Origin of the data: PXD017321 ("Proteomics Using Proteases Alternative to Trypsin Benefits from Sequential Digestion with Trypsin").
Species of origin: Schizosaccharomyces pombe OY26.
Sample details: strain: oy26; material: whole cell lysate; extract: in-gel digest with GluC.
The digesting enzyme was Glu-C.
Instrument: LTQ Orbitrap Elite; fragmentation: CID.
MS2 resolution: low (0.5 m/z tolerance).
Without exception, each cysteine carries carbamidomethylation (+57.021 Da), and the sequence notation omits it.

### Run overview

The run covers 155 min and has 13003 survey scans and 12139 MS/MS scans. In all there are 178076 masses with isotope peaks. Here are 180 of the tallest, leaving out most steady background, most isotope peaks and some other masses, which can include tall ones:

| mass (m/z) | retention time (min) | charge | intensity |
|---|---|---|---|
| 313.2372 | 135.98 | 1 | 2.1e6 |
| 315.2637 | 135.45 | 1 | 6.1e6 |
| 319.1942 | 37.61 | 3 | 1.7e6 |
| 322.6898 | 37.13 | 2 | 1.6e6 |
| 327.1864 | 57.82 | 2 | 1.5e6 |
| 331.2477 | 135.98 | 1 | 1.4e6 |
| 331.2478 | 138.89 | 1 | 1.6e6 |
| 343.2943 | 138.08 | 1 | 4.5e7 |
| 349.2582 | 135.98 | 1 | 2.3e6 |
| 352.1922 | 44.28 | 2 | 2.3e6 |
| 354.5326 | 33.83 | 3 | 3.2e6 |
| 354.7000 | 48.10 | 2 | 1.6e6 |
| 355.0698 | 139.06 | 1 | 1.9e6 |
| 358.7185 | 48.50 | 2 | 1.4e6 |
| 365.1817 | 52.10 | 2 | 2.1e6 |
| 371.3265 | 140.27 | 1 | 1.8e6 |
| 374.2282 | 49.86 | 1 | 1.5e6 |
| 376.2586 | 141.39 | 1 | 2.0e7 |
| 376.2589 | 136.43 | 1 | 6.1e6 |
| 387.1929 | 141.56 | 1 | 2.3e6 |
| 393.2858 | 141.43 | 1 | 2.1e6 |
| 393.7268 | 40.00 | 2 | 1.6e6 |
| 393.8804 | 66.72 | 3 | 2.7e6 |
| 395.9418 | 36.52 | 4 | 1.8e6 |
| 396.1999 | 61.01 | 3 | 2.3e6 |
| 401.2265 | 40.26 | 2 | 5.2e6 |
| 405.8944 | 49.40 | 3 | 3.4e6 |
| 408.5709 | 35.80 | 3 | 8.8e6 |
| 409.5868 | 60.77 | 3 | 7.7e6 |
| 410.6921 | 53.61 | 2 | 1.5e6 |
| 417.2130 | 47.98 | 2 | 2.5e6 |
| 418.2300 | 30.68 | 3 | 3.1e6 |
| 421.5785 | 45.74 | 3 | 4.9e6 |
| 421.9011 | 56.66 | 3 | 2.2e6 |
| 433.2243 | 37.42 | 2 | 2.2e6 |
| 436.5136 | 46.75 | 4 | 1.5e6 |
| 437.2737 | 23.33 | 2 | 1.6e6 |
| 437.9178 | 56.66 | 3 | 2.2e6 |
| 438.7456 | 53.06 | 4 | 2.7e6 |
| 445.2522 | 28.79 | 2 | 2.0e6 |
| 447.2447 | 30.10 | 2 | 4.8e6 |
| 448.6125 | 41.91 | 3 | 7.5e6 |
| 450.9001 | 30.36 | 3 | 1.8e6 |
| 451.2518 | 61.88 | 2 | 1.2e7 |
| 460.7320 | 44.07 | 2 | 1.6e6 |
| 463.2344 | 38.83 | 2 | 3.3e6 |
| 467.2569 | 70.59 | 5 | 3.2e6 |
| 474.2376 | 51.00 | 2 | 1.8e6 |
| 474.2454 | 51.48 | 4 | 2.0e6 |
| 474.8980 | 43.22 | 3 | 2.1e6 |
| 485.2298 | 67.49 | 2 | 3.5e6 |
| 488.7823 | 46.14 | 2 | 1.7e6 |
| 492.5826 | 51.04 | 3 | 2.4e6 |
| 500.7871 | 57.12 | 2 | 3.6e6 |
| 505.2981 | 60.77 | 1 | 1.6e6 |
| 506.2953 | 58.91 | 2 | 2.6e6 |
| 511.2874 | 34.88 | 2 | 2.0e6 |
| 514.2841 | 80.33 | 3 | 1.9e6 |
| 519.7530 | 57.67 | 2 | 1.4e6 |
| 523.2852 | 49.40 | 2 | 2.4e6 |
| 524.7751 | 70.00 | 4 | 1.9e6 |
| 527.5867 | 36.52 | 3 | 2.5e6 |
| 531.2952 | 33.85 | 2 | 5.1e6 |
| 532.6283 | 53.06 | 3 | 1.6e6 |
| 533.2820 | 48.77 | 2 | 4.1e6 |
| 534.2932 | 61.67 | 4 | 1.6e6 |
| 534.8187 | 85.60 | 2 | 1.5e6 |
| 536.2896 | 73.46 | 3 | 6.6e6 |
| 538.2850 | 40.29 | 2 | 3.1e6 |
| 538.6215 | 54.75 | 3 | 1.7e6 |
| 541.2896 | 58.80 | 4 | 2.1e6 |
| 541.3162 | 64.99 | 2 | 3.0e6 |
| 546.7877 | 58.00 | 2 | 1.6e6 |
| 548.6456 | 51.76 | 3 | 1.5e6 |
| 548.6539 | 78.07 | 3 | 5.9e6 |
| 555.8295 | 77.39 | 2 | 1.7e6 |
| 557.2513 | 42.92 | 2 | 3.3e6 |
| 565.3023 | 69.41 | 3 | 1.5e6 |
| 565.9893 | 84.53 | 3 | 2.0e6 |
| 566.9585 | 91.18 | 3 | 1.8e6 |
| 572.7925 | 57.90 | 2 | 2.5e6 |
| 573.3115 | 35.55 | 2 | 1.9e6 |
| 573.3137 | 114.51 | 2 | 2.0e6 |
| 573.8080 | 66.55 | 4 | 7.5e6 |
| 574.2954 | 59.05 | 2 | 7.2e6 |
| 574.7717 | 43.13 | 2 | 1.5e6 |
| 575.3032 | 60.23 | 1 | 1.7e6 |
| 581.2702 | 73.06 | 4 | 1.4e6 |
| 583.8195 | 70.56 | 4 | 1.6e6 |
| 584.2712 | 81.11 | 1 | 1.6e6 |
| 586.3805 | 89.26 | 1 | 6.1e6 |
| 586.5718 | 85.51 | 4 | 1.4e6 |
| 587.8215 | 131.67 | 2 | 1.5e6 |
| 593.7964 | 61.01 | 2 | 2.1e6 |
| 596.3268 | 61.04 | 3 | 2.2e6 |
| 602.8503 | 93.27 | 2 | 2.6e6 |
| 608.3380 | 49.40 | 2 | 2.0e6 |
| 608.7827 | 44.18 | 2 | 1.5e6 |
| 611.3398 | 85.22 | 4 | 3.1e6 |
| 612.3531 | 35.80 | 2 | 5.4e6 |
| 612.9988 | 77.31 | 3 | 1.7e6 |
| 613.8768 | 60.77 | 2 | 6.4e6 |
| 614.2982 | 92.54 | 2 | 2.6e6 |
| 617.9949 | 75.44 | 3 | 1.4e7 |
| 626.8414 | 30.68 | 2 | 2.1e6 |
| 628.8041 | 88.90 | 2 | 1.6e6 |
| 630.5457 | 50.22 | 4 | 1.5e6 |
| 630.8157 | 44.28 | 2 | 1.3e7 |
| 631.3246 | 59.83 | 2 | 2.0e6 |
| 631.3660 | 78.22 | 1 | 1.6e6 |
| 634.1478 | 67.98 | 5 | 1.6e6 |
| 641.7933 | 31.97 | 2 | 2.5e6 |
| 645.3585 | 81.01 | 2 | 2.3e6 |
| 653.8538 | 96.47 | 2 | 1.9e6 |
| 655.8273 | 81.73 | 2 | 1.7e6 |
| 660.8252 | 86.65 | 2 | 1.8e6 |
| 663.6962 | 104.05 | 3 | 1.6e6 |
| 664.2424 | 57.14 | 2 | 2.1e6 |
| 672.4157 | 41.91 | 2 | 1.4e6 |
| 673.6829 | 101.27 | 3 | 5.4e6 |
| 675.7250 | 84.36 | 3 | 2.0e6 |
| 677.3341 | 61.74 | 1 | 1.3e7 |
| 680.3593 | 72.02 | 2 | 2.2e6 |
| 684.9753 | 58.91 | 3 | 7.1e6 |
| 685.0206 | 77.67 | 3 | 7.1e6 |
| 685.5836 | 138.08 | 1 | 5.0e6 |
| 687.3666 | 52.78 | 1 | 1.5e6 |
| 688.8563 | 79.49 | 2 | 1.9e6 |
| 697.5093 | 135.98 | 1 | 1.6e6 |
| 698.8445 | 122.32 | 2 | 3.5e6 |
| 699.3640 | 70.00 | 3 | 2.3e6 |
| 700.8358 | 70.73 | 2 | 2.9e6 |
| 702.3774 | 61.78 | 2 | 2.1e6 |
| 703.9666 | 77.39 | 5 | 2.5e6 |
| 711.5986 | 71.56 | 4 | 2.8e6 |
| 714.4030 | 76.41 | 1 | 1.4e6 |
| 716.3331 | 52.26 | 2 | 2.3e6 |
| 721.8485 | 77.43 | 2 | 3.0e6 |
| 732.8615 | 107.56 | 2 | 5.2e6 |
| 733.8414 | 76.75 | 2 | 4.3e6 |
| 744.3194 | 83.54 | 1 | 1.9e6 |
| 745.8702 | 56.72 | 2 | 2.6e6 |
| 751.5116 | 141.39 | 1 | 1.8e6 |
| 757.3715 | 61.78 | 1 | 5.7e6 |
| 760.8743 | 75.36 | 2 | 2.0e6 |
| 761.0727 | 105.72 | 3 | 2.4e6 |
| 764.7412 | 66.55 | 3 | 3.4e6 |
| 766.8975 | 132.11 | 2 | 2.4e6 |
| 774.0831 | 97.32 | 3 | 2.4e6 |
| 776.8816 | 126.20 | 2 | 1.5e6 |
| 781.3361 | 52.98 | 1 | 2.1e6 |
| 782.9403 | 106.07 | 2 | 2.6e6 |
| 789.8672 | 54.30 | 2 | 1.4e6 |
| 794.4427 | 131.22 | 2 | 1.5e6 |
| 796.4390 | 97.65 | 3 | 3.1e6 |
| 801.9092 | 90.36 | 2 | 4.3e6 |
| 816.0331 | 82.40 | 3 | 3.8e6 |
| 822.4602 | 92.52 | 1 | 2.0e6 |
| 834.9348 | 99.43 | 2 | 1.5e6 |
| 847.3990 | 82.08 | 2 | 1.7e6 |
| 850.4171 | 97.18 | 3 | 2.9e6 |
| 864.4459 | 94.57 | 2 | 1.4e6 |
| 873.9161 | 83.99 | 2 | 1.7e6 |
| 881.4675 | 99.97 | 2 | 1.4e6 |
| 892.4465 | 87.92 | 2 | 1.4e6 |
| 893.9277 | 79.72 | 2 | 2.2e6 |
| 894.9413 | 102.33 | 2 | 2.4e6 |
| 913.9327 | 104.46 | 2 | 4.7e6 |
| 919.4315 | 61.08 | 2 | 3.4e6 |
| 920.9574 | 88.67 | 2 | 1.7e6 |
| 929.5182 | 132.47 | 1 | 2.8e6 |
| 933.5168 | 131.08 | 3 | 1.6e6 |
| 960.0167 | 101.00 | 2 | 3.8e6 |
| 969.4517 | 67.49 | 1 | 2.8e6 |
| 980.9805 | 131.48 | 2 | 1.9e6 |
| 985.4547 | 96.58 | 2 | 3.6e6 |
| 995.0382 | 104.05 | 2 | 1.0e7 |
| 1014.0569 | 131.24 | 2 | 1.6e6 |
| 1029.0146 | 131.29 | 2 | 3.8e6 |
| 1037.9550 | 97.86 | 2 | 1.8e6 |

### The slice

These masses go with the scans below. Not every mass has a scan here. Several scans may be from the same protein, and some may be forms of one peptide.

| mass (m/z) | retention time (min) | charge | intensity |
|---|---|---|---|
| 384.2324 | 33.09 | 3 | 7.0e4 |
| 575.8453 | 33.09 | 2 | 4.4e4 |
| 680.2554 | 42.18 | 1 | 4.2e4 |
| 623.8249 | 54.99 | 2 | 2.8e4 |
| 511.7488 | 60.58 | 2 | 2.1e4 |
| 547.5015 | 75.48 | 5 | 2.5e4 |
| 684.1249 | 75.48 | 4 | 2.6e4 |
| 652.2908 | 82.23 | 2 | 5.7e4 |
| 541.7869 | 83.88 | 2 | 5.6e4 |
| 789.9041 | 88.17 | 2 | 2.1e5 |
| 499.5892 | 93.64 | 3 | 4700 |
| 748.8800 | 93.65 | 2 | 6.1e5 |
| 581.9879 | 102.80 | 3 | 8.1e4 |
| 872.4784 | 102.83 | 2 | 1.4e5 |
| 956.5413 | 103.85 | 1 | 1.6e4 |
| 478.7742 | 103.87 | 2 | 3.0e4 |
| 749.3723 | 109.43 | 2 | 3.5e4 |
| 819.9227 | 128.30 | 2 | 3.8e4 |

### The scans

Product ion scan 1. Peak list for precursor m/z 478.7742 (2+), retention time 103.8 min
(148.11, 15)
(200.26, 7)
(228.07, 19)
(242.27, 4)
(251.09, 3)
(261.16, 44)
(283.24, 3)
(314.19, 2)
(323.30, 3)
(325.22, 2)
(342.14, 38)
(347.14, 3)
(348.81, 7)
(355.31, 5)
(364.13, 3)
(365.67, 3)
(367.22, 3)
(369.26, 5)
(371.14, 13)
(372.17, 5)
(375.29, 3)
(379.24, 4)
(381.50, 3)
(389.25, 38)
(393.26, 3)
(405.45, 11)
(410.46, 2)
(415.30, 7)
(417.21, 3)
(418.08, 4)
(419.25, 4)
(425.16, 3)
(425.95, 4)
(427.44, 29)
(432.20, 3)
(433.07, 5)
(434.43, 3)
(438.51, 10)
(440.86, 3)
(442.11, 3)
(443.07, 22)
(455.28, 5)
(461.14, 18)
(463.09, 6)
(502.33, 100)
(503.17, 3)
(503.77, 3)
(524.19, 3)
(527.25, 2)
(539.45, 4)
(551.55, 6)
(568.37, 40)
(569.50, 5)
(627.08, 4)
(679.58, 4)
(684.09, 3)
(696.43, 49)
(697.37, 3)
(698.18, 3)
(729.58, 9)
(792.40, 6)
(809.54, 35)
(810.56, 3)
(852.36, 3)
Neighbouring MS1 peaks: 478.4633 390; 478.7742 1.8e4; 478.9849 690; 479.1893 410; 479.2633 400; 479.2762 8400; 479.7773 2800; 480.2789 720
Putative peptide: NINIIQLE
How sure: almost certain
Runners-up: -
Fragment matches:
* 148.11 = y1
* 200.26 = a2
* 228.07 = b2
* 261.16 = y2
* 314.19 = a3
* 325.22 = b3-17
* 342.14 = b3
* 371.14 = y3-18
* 389.25 = y3
* 455.28 = b4
* 502.33 = y4
* 503.17 = y4+i
* 568.37 = b5
* 569.50 = b5+i
* 696.43 = b6
* 697.37 = b6+i
* 729.58 = y6
* 792.40 = b7-17
* 809.54 = b7
* 810.56 = b7+i

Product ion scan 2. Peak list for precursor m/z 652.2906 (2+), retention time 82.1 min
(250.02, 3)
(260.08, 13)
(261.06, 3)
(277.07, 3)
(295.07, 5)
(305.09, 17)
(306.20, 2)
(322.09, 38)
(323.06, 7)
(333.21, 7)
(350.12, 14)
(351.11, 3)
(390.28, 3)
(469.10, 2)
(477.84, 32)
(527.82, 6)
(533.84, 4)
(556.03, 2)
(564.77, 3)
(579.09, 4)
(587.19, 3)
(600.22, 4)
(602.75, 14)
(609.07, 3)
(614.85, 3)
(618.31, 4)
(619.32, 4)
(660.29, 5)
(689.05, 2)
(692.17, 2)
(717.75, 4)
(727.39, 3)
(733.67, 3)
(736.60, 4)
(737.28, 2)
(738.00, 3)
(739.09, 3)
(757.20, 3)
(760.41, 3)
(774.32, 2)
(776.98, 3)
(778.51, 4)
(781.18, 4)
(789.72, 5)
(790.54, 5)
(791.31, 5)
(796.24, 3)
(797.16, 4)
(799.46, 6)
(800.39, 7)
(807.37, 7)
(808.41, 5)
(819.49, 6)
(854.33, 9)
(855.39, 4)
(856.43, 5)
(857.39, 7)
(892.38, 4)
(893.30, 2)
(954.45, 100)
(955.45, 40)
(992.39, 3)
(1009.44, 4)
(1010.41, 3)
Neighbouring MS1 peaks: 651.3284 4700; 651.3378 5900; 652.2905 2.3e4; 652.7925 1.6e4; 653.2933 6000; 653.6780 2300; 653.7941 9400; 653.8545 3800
Putative peptide: WYPPGHGDVFE
How sure: almost certain
Runners-up: -
Fragment matches:
* 277.07 = y2-18
* 295.07 = y2
* 322.09 = a2
* 350.12 = b2
* 351.11 = b2+i
* 477.84 = y9(2+)
* 760.41 = y7
* 857.39 = y8
* 892.38 = b8-18
* 893.30 = b8-18+i
* 954.45 = y9
* 955.45 = y9+i
* 1009.44 = b9
* 1010.41 = b9+i

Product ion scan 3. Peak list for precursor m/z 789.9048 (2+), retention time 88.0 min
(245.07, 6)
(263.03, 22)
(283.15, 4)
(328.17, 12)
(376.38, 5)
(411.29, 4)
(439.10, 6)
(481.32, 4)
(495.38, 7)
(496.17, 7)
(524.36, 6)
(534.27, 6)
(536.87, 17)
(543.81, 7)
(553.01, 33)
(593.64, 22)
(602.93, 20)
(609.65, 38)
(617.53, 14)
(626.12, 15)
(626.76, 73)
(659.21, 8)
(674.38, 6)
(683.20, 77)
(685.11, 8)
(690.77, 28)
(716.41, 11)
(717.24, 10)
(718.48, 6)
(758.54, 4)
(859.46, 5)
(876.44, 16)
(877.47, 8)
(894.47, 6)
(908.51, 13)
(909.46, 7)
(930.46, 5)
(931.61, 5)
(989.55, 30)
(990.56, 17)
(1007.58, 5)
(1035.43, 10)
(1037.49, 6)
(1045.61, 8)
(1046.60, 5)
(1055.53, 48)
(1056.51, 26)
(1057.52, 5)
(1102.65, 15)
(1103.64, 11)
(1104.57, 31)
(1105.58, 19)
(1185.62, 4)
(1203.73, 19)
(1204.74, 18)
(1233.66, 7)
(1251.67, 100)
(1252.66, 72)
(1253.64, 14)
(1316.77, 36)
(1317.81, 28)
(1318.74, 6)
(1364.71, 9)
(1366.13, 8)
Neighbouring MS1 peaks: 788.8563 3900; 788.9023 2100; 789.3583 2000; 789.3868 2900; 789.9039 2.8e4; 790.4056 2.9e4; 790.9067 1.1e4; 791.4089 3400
Putative peptide: TLLPVPHTADSAIDE
How sure: almost certain
Runners-up: -
Fragment matches:
* 245.07 = y2-18
* 263.03 = y2
* 328.17 = b3
* 376.38 = y3
* 524.36 = b5
* 534.27 = y5
* 617.53 = y12-18(2+)
* 626.76 = y12(2+)
* 659.21 = b13(2+)
* 683.20 = y13(2+)
* 716.41 = b14(2+)
* 758.54 = b7
* 859.46 = b8
* 930.46 = b9
* 1037.49 = y10-18
* 1045.61 = b10
* 1046.60 = b10+i
* 1055.53 = y10
* 1056.51 = y10+i
* 1185.62 = b12-18
* 1203.73 = b12
* 1233.66 = y12-18
* 1251.67 = y12
* 1252.66 = y12+i
* 1316.77 = b13
* 1317.81 = b13+i
* 1364.71 = y13

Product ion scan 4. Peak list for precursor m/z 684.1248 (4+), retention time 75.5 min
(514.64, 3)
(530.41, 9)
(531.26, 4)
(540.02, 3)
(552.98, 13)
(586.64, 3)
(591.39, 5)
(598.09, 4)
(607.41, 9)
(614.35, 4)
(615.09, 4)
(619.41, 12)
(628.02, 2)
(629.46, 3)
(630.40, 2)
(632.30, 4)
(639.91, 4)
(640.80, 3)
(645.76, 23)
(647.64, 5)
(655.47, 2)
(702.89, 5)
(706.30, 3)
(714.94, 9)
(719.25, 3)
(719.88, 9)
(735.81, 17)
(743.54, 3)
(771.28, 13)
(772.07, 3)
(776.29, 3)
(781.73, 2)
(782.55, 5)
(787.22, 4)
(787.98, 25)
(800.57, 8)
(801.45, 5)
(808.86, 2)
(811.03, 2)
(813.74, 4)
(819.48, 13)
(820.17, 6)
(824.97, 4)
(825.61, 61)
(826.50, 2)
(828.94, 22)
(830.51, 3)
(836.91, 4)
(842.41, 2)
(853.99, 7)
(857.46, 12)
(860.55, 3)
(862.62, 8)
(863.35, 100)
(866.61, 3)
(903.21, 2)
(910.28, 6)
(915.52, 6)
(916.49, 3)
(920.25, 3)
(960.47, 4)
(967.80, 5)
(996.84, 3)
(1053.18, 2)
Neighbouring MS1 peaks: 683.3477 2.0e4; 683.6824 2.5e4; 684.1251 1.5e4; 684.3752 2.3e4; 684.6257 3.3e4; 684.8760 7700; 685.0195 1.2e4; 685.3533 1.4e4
Putative peptide: LTNKTKADVKGGTLIDYDGNVRLLE
How sure: highly likely
Runners-up: -
Fragment matches:
* 530.41 = y4
* 531.26 = y4+i
* 552.98 = b16(3+)
* 607.41 = b12(2+) or b17(3+)
* 629.46 = y5
* 645.76 = b18(3+)
* 735.81 = b21(3+)
* 743.54 = y6
* 771.28 = b15(2+)
* 800.57 = y7
* 801.45 = y7+i
* 819.48 = b16-18(2+) or b23-18(3+)
* 825.61 = b23(3+)
* 828.94 = b16(2+)
* 915.52 = y8
* 916.49 = y8+i

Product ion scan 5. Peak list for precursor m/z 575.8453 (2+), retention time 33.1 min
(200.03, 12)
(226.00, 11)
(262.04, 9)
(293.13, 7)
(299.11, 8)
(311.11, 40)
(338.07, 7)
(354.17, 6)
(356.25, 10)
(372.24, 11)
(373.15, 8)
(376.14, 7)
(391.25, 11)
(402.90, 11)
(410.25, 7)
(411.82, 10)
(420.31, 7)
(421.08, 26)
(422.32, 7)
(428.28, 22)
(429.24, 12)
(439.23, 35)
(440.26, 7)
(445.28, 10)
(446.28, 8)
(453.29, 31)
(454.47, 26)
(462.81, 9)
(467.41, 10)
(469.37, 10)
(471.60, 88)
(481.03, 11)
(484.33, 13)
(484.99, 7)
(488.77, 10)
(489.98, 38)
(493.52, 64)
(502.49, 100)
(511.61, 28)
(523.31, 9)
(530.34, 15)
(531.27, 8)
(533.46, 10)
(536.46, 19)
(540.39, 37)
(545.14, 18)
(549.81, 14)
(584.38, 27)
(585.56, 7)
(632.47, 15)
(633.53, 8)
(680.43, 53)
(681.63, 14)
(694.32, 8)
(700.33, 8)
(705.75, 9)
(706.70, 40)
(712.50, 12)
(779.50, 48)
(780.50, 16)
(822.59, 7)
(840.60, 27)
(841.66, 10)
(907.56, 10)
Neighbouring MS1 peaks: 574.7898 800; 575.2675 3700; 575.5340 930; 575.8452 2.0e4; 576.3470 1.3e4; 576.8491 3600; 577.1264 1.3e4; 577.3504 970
Putative peptide: ATAKVIKKYE
How sure: almost certain
Runners-up: -
Fragment matches:
* 293.13 = y2-18
* 311.11 = y2
* 354.17 = b4-18
* 372.24 = b4
* 439.23 = y3
* 440.26 = y3+i
* 453.29 = b5-18
* 489.98 = y8(2+)
* 502.49 = b9(2+)
* 540.39 = y9(2+)
* 584.38 = b6
* 585.56 = b6+i
* 680.43 = y5
* 681.63 = y5+i
* 712.50 = b7
* 779.50 = y6
* 780.50 = y6+i
* 822.59 = b8-18
* 840.60 = b8
* 841.66 = b8+i
* 907.56 = y7

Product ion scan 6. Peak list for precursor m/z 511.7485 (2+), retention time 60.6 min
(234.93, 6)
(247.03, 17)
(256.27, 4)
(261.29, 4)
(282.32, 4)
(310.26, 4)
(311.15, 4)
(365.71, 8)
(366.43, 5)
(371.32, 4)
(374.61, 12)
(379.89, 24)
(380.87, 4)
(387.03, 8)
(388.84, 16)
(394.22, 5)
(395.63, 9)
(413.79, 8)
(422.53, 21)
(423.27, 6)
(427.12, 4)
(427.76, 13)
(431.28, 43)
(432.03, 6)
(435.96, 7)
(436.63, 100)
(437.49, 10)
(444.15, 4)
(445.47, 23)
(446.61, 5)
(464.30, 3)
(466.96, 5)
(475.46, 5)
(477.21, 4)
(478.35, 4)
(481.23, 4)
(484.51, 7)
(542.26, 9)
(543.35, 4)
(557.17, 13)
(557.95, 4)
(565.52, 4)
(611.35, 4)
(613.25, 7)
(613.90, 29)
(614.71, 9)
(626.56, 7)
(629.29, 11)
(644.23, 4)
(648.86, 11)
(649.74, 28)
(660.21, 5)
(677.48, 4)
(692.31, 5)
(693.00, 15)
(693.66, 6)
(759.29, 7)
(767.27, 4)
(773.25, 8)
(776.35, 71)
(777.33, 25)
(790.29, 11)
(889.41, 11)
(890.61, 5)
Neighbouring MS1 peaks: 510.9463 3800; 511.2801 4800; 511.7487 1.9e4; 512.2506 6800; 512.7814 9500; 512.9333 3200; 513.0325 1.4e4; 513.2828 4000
Putative peptide: VRDGNSFLD
How sure: almost certain
Runners-up: -
Fragment matches:
* 247.03 = y2
* 256.27 = b2
* 371.32 = b3
* 388.84 = b7(2+)
* 394.22 = y3
* 481.23 = y4
* 542.26 = b5
* 543.35 = b5+i
* 611.35 = b6-18
* 629.29 = b6
* 759.29 = b7-17
* 767.27 = y7
* 776.35 = b7
* 777.33 = b7+i
* 889.41 = b8
* 890.61 = b8+i

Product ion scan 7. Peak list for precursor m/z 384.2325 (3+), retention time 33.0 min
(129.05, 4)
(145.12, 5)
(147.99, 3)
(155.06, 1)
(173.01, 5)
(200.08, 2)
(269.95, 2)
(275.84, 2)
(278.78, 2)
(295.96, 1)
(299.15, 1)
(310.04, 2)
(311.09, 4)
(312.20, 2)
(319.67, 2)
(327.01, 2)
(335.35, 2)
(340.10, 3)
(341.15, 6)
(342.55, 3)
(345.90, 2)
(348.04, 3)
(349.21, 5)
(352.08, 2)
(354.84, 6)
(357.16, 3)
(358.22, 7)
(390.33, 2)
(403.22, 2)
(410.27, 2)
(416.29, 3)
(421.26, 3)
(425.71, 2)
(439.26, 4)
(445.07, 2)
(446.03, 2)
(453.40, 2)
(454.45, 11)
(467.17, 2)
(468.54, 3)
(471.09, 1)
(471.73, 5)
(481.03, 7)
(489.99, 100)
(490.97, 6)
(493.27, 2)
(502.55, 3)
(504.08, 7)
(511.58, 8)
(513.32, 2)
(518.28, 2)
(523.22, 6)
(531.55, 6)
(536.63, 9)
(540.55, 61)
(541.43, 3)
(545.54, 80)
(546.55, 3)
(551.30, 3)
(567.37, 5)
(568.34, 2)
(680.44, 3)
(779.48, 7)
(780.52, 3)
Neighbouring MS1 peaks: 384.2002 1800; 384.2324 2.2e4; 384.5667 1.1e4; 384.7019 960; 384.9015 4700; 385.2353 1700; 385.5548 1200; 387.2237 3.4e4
The same neutral mass as scan 5, at another charge and at about the same time. The peaks in common include scan 5's y2, y3, y5, y6, y8(2+) and y9(2+).
Putative peptide: ATAKVIKKYE
How sure: almost certain
Runners-up: -
Fragment matches:
* 145.12 = a2
* 147.99 = y1
* 311.09 = y2
* 439.26 = y3
* 454.45 = y7(2+)
* 489.99 = y8(2+)
* 540.55 = y9(2+)
* 567.37 = y4
* 568.34 = y4+i
* 680.44 = y5
* 779.48 = y6
* 780.52 = y6+i

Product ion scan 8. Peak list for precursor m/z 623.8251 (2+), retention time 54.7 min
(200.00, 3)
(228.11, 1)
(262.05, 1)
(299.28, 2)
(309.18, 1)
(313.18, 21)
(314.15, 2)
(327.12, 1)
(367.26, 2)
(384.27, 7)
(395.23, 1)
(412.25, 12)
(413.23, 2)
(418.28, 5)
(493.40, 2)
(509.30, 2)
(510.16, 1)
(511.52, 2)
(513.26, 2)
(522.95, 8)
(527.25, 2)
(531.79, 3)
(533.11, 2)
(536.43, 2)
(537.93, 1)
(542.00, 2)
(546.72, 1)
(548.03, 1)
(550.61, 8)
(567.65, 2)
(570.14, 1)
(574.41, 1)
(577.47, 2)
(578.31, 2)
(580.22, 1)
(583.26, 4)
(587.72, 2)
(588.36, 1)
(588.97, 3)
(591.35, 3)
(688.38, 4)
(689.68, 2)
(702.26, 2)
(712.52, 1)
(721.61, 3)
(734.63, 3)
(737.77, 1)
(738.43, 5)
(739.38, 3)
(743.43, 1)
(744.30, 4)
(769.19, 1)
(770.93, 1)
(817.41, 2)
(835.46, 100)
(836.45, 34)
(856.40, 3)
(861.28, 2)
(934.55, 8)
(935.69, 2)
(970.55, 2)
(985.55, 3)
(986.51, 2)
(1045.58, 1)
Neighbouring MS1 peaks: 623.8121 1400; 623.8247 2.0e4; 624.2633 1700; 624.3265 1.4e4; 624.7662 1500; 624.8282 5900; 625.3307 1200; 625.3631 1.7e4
Putative peptide: IAQVPPQHVEE
How sure: almost certain
Runners-up: -
Fragment matches:
* 313.18 = b3
* 384.27 = a4
* 412.25 = b4
* 413.23 = b4+i
* 418.28 = y7(2+)
* 509.30 = b5
* 513.26 = y4
* 522.95 = y9-18(2+)
* 531.79 = y9(2+)
* 550.61 = b10(2+)
* 738.43 = y6
* 739.38 = y6+i
* 835.46 = y7
* 836.45 = y7+i
* 934.55 = y8
* 935.69 = y8+i
* 970.55 = b9

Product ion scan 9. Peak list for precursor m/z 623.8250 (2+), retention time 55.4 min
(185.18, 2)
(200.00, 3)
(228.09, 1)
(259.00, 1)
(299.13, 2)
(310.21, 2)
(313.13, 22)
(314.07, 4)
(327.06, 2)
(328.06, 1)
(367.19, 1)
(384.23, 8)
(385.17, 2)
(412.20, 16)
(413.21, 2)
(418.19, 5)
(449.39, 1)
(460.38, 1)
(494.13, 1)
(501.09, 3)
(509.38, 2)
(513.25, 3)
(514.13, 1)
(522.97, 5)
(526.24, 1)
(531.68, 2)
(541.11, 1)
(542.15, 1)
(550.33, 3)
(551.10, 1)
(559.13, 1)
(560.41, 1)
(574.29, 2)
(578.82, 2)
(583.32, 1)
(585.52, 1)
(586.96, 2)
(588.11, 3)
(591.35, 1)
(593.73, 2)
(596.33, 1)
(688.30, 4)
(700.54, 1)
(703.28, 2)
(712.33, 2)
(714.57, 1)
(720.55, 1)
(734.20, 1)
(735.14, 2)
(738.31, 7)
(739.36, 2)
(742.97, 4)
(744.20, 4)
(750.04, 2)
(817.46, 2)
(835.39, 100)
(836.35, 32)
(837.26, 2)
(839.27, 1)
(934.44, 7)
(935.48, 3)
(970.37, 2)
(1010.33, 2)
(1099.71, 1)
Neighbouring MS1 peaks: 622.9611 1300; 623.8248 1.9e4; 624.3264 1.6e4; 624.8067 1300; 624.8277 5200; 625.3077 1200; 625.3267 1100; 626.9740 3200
Same precursor as scan 8. Shared peaks include that scan's b4, b5, b10(2+), y4, y6, y7, y7(2+) and y8.
Putative peptide: IAQVPPQHVEE
How sure: almost certain
Runners-up: -
Fragment matches:
* 313.13 = b3
* 384.23 = a4
* 412.20 = b4
* 413.21 = b4+i
* 418.19 = y7(2+)
* 509.38 = b5
* 513.25 = y4
* 550.33 = b10(2+)
* 738.31 = y6
* 739.36 = y6+i
* 835.39 = y7
* 836.35 = y7+i
* 934.44 = y8
* 935.48 = y8+i

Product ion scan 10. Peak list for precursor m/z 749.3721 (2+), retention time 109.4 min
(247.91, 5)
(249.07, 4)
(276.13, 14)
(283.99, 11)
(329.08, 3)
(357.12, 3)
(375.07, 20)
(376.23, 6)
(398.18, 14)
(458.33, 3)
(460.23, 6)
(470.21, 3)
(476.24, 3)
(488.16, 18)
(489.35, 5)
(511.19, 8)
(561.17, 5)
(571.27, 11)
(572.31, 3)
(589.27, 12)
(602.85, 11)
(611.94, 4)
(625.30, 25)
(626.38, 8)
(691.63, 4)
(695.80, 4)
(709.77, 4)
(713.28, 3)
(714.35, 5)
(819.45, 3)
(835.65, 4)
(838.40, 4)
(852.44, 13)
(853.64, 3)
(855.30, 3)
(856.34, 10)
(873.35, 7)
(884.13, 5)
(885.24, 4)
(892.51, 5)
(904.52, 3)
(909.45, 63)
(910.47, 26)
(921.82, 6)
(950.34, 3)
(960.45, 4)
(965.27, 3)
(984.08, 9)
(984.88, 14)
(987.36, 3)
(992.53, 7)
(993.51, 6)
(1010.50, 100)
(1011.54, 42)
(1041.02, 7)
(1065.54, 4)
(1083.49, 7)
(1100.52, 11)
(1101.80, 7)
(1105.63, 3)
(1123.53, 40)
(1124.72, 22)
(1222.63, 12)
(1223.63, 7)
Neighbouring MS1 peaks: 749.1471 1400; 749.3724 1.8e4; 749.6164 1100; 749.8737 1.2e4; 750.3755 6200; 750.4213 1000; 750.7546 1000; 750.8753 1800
Putative peptide: N(deam)CVITGNLNILEH
How sure: almost certain
Runners-up: -
Fragment matches:
* 276.13 = b2
* 357.12 = b3-18
* 375.07 = b3
* 376.23 = b3+i
* 398.18 = y3
* 460.23 = a4
* 470.21 = b4-18
* 488.16 = b4
* 489.35 = b4+i
* 511.19 = y4
* 561.17 = a5
* 571.27 = b5-18
* 589.27 = b5
* 602.85 = y11-18(2+)
* 611.94 = y11(2+)
* 625.30 = y5
* 626.38 = y5+i
* 852.44 = y7
* 855.30 = b8-18
* 856.34 = b8-17
* 873.35 = b8
* 892.51 = y8-17
* 909.45 = y8
* 910.47 = y8+i
* 987.36 = b9
* 992.53 = y9-18
* 1010.50 = y9
* 1011.54 = y9+i
* 1083.49 = b10-17
* 1100.52 = b10
* 1105.63 = y10-18
* 1123.53 = y10
* 1124.72 = y10+i
* 1222.63 = y11
* 1223.63 = y11+i

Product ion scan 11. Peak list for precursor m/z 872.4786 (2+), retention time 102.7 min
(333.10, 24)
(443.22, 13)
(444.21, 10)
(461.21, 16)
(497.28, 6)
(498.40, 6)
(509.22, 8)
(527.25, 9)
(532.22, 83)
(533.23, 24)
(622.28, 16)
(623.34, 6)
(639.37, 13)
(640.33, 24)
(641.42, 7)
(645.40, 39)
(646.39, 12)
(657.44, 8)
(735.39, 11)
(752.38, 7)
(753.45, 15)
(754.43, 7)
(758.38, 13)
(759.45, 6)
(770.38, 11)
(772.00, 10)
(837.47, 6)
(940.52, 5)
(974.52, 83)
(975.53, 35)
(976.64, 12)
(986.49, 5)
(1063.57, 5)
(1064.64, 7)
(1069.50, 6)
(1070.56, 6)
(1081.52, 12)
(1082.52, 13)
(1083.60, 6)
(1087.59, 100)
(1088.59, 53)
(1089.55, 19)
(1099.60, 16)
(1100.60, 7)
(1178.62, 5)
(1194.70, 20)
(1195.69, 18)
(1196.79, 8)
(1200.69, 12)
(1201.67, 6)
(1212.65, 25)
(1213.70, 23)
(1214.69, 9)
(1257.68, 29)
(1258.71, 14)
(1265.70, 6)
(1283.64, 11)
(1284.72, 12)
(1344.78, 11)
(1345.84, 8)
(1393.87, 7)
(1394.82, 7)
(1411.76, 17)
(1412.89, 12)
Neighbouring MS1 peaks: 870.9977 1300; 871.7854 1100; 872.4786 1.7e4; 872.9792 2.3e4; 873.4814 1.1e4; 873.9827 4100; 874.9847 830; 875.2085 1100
Putative peptide: ALTNSGIIDTLIAQGKE
How sure: almost certain
Runners-up: -
Fragment matches:
* 333.10 = y3
* 443.22 = y4-18
* 461.21 = y4
* 527.25 = b6-17
* 532.22 = y5
* 533.23 = y5+i
* 639.37 = b7-18
* 640.33 = b7-17
* 641.42 = b7-17+i
* 645.40 = y6
* 646.39 = y6+i
* 657.44 = b7
* 752.38 = b8-18
* 753.45 = b8-17
* 754.43 = b8-17+i
* 758.38 = y7
* 759.45 = y7+i
* 770.38 = b8
* 974.52 = y9
* 975.53 = y9+i
* 986.49 = b10
* 1069.50 = y10-18
* 1070.56 = y10-17
* 1081.52 = b11-18
* 1082.52 = b11-17
* 1083.60 = b11-17+i
* 1087.59 = y10
* 1088.59 = y10+i
* 1099.60 = b11
* 1100.60 = b11+i
* 1194.70 = b12-18
* 1195.69 = b12-18+i
* 1200.69 = y11
* 1201.67 = y11+i
* 1212.65 = b12
* 1213.70 = b12+i
* 1257.68 = y12
* 1258.71 = y12+i
* 1265.70 = b13-18
* 1283.64 = b13
* 1344.78 = y13
* 1345.84 = y13+i
* 1393.87 = b14-18
* 1394.82 = b14-17
* 1411.76 = b14
* 1412.89 = b14+i

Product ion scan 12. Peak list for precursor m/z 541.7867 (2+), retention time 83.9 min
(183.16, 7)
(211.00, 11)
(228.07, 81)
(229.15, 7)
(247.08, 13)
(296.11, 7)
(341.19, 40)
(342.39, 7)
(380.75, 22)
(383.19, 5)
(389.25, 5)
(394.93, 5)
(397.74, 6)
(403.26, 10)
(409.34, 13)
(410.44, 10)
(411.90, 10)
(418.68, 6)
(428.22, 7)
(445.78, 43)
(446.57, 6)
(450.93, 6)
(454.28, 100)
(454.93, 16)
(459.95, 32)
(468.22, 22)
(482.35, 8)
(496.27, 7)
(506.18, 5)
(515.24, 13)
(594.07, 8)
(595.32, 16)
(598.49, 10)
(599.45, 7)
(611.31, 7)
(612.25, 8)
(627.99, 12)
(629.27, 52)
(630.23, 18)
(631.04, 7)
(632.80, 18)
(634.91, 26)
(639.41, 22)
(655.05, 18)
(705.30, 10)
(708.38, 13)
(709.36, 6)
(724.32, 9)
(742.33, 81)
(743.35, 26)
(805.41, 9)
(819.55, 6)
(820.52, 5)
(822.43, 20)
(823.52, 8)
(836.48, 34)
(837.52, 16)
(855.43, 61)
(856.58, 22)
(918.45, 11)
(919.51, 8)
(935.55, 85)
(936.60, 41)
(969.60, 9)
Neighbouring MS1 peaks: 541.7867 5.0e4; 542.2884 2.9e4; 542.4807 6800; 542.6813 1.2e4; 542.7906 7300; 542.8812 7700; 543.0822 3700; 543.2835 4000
Putative peptide: LNILNHMVE
How sure: almost certain
Runners-up: -
Fragment matches:
* 211.00 = b2-17
* 228.07 = b2
* 247.08 = y2
* 341.19 = b3
* 428.22 = y7(2+)
* 454.28 = b4
* 468.22 = b8(2+)
* 515.24 = y4
* 611.31 = y5-18
* 612.25 = y5-17
* 629.27 = y5
* 630.23 = y5+i
* 705.30 = b6
* 724.32 = y6-18
* 742.33 = y6
* 743.35 = y6+i
* 819.55 = b7-17
* 836.48 = b7
* 837.52 = b7+i
* 855.43 = y7
* 856.58 = y7+i
* 918.45 = b8-17
* 919.51 = b8-17+i
* 935.55 = b8
* 936.60 = b8+i
* 969.60 = y8

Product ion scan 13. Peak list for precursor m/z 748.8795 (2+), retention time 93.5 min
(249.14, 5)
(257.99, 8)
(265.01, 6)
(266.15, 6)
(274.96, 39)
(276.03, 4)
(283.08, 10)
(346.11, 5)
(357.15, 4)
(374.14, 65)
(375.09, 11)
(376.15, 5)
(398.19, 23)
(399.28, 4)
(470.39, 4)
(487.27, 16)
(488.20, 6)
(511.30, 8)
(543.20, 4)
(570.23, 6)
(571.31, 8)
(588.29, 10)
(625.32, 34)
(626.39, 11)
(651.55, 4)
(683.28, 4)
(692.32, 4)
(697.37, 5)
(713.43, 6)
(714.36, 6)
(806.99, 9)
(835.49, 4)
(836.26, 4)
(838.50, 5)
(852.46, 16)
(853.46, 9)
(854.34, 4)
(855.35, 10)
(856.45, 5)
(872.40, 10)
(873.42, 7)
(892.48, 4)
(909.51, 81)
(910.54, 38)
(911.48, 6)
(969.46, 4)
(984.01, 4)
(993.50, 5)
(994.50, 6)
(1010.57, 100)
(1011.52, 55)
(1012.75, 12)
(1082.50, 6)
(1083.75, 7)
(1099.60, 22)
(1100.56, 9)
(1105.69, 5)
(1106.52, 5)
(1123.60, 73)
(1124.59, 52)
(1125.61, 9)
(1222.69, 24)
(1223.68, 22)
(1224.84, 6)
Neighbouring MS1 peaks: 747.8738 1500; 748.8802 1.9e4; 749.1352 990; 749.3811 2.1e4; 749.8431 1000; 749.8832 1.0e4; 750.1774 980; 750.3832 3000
Against scan 10, this peptide measures about 0.99 Da lighter. Shared peaks include scan 10's y3, y4, y5, y7, y8, y9, y10 and y11.
Putative peptide: NCVITGNLNILEH
How sure: almost certain
Runners-up: -
Fragment matches:
* 257.99 = b2-17
* 274.96 = b2
* 346.11 = a3
* 357.15 = b3-17
* 374.14 = b3
* 375.09 = b3+i
* 398.19 = y3
* 399.28 = y3+i
* 487.27 = b4
* 488.20 = b4+i
* 511.30 = y4
* 570.23 = b5-18
* 571.31 = b5-17
* 588.29 = b5
* 625.32 = y5
* 626.39 = y5+i
* 835.49 = y7-17
* 852.46 = y7
* 853.46 = y7+i
* 855.35 = b8-17
* 856.45 = b8-17+i
* 872.40 = b8
* 873.42 = b8+i
* 892.48 = y8-17
* 909.51 = y8
* 910.54 = y8+i
* 969.46 = b9-17
* 993.50 = y9-17
* 1010.57 = y9
* 1011.52 = y9+i
* 1082.50 = b10-17
* 1099.60 = b10
* 1100.56 = b10+i
* 1105.69 = y10-18
* 1123.60 = y10
* 1124.59 = y10+i
* 1222.69 = y11
* 1223.68 = y11+i

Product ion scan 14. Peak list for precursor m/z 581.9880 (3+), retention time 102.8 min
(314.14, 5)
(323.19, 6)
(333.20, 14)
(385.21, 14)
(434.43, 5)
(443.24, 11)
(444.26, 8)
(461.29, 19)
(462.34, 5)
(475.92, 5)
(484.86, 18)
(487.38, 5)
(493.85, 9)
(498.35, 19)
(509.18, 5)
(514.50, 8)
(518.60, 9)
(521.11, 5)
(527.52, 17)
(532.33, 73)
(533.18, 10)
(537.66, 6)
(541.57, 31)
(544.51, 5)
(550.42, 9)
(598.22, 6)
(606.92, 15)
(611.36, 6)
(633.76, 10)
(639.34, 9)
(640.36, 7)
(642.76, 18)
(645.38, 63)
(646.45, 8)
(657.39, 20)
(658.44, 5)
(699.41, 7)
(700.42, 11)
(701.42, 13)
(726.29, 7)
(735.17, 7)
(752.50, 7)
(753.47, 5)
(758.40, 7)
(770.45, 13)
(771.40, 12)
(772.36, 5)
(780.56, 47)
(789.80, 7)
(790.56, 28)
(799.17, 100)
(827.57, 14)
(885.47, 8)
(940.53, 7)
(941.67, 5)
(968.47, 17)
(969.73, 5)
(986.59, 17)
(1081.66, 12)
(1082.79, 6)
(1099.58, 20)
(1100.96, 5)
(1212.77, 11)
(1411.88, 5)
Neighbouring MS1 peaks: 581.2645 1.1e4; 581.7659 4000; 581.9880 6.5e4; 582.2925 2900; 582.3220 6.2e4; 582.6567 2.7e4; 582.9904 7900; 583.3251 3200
The same neutral mass as scan 11, in a different charge state and at about the same time. Shared peaks include scan 11's b11, b12, b14, y3, y4, y5, y6 and y7.
Putative peptide: ALTNSGIIDTLIAQGKE
How sure: almost certain
Runners-up: -
Fragment matches:
* 323.19 = y6(2+)
* 333.20 = y3
* 434.43 = b9-18(2+)
* 443.24 = b9(2+) or y4-18
* 461.29 = y4
* 462.34 = y4+i
* 484.86 = b10-18(2+)
* 487.38 = b5
* 493.85 = b10(2+)
* 532.33 = y5
* 533.18 = y5+i
* 541.57 = b11-18(2+)
* 544.51 = y10(2+)
* 550.42 = b11(2+)
* 606.92 = b12(2+)
* 639.34 = b7-18
* 642.76 = b13(2+)
* 645.38 = y6
* 646.45 = y6+i
* 657.39 = b7
* 658.44 = b7+i
* 735.17 = b15(2+)
* 752.50 = b8-18
* 758.40 = y7
* 770.45 = b8
* 780.56 = y15(2+)
* 799.17 = b16(2+)
* 885.47 = b9
* 986.59 = b10
* 1081.66 = b11-18
* 1082.79 = b11-18+i
* 1099.58 = b11
* 1212.77 = b12
* 1411.88 = b14

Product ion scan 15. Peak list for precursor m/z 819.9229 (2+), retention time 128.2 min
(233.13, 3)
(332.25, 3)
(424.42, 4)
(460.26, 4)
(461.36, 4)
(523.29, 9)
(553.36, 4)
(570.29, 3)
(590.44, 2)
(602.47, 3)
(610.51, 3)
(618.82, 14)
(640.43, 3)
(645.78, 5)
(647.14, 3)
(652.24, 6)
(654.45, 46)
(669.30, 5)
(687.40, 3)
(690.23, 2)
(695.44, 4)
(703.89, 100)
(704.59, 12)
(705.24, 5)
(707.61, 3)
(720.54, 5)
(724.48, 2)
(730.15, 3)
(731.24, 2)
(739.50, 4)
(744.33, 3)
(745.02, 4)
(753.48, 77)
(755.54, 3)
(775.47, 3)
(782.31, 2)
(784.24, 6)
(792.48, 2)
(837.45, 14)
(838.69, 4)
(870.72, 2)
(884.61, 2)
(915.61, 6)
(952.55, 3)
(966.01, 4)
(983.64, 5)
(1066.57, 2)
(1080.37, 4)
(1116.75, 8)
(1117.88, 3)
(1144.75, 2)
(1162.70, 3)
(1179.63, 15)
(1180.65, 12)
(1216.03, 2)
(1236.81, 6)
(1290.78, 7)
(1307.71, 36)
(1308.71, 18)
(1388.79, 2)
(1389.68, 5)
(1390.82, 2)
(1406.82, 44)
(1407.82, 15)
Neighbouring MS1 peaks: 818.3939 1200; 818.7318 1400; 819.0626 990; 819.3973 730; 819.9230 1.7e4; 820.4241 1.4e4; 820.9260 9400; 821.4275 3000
Putative peptide: YLFVSNIDNLGAVVD
How sure: almost certain
Runners-up: -
Fragment matches:
* 233.13 = y2
* 332.25 = y3
* 424.42 = b3
* 460.26 = y5
* 523.29 = b4
* 610.51 = b5
* 687.40 = y7
* 724.48 = b6
* 837.45 = b7
* 915.61 = y9
* 952.55 = b8
* 1066.57 = b9
* 1116.75 = y11
* 1117.88 = y11+i
* 1162.70 = b10-17
* 1179.63 = b10
* 1180.65 = b10+i
* 1236.81 = b11
* 1290.78 = b12-17
* 1307.71 = b12
* 1308.71 = b12+i
* 1388.79 = b13-18
* 1389.68 = b13-17
* 1390.82 = b13-17+i
* 1406.82 = b13
* 1407.82 = b13+i

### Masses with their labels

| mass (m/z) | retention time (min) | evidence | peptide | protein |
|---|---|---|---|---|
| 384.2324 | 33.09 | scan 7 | ATAKVIKKYE | fyu1 |
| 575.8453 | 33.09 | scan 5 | ATAKVIKKYE | fyu1 |
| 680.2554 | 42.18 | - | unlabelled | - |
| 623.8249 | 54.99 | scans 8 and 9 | IAQVPPQHVEE | fyu1 |
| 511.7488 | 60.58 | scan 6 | VRDGNSFLD | fyu1 |
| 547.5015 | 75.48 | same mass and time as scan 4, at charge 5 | LTNKTKADVKGGTLIDYDGNVRLLE | fyu1 |
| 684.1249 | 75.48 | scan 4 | LTNKTKADVKGGTLIDYDGNVRLLE | fyu1 |
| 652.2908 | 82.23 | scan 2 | WYPPGHGDVFE | fyu1 |
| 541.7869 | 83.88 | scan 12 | LNILNHMVE | fyu1 |
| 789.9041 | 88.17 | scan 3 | TLLPVPHTADSAIDE | fyu1 |
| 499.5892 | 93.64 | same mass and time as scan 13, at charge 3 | NCVITGNLNILEH | fyu1 |
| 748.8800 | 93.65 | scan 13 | NCVITGNLNILEH | fyu1 |
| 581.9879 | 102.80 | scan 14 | ALTNSGIIDTLIAQGKE | fyu1 |
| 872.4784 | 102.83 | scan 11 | ALTNSGIIDTLIAQGKE | fyu1 |
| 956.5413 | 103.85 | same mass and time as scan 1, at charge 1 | NINIIQLE | fyu1 |
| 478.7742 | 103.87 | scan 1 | NINIIQLE | fyu1 |
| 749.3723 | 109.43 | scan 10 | N(deam)CVITGNLNILEH | fyu1 |
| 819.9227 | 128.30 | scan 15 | YLFVSNIDNLGAVVD | fyu1 |

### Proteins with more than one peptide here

- Scans 1, 2, 3, 4, 5, 6, 7, 8, 9, 10, 11, 12, 13, 14 and 15: 11 peptides of Probable UTP--glucose-1-phosphate uridylyltransferase (fyu1, P78811). These scans cover residues 134-142, 172-181, 202-268, 277-312, 360-367 and 494-506 of its 506 residues.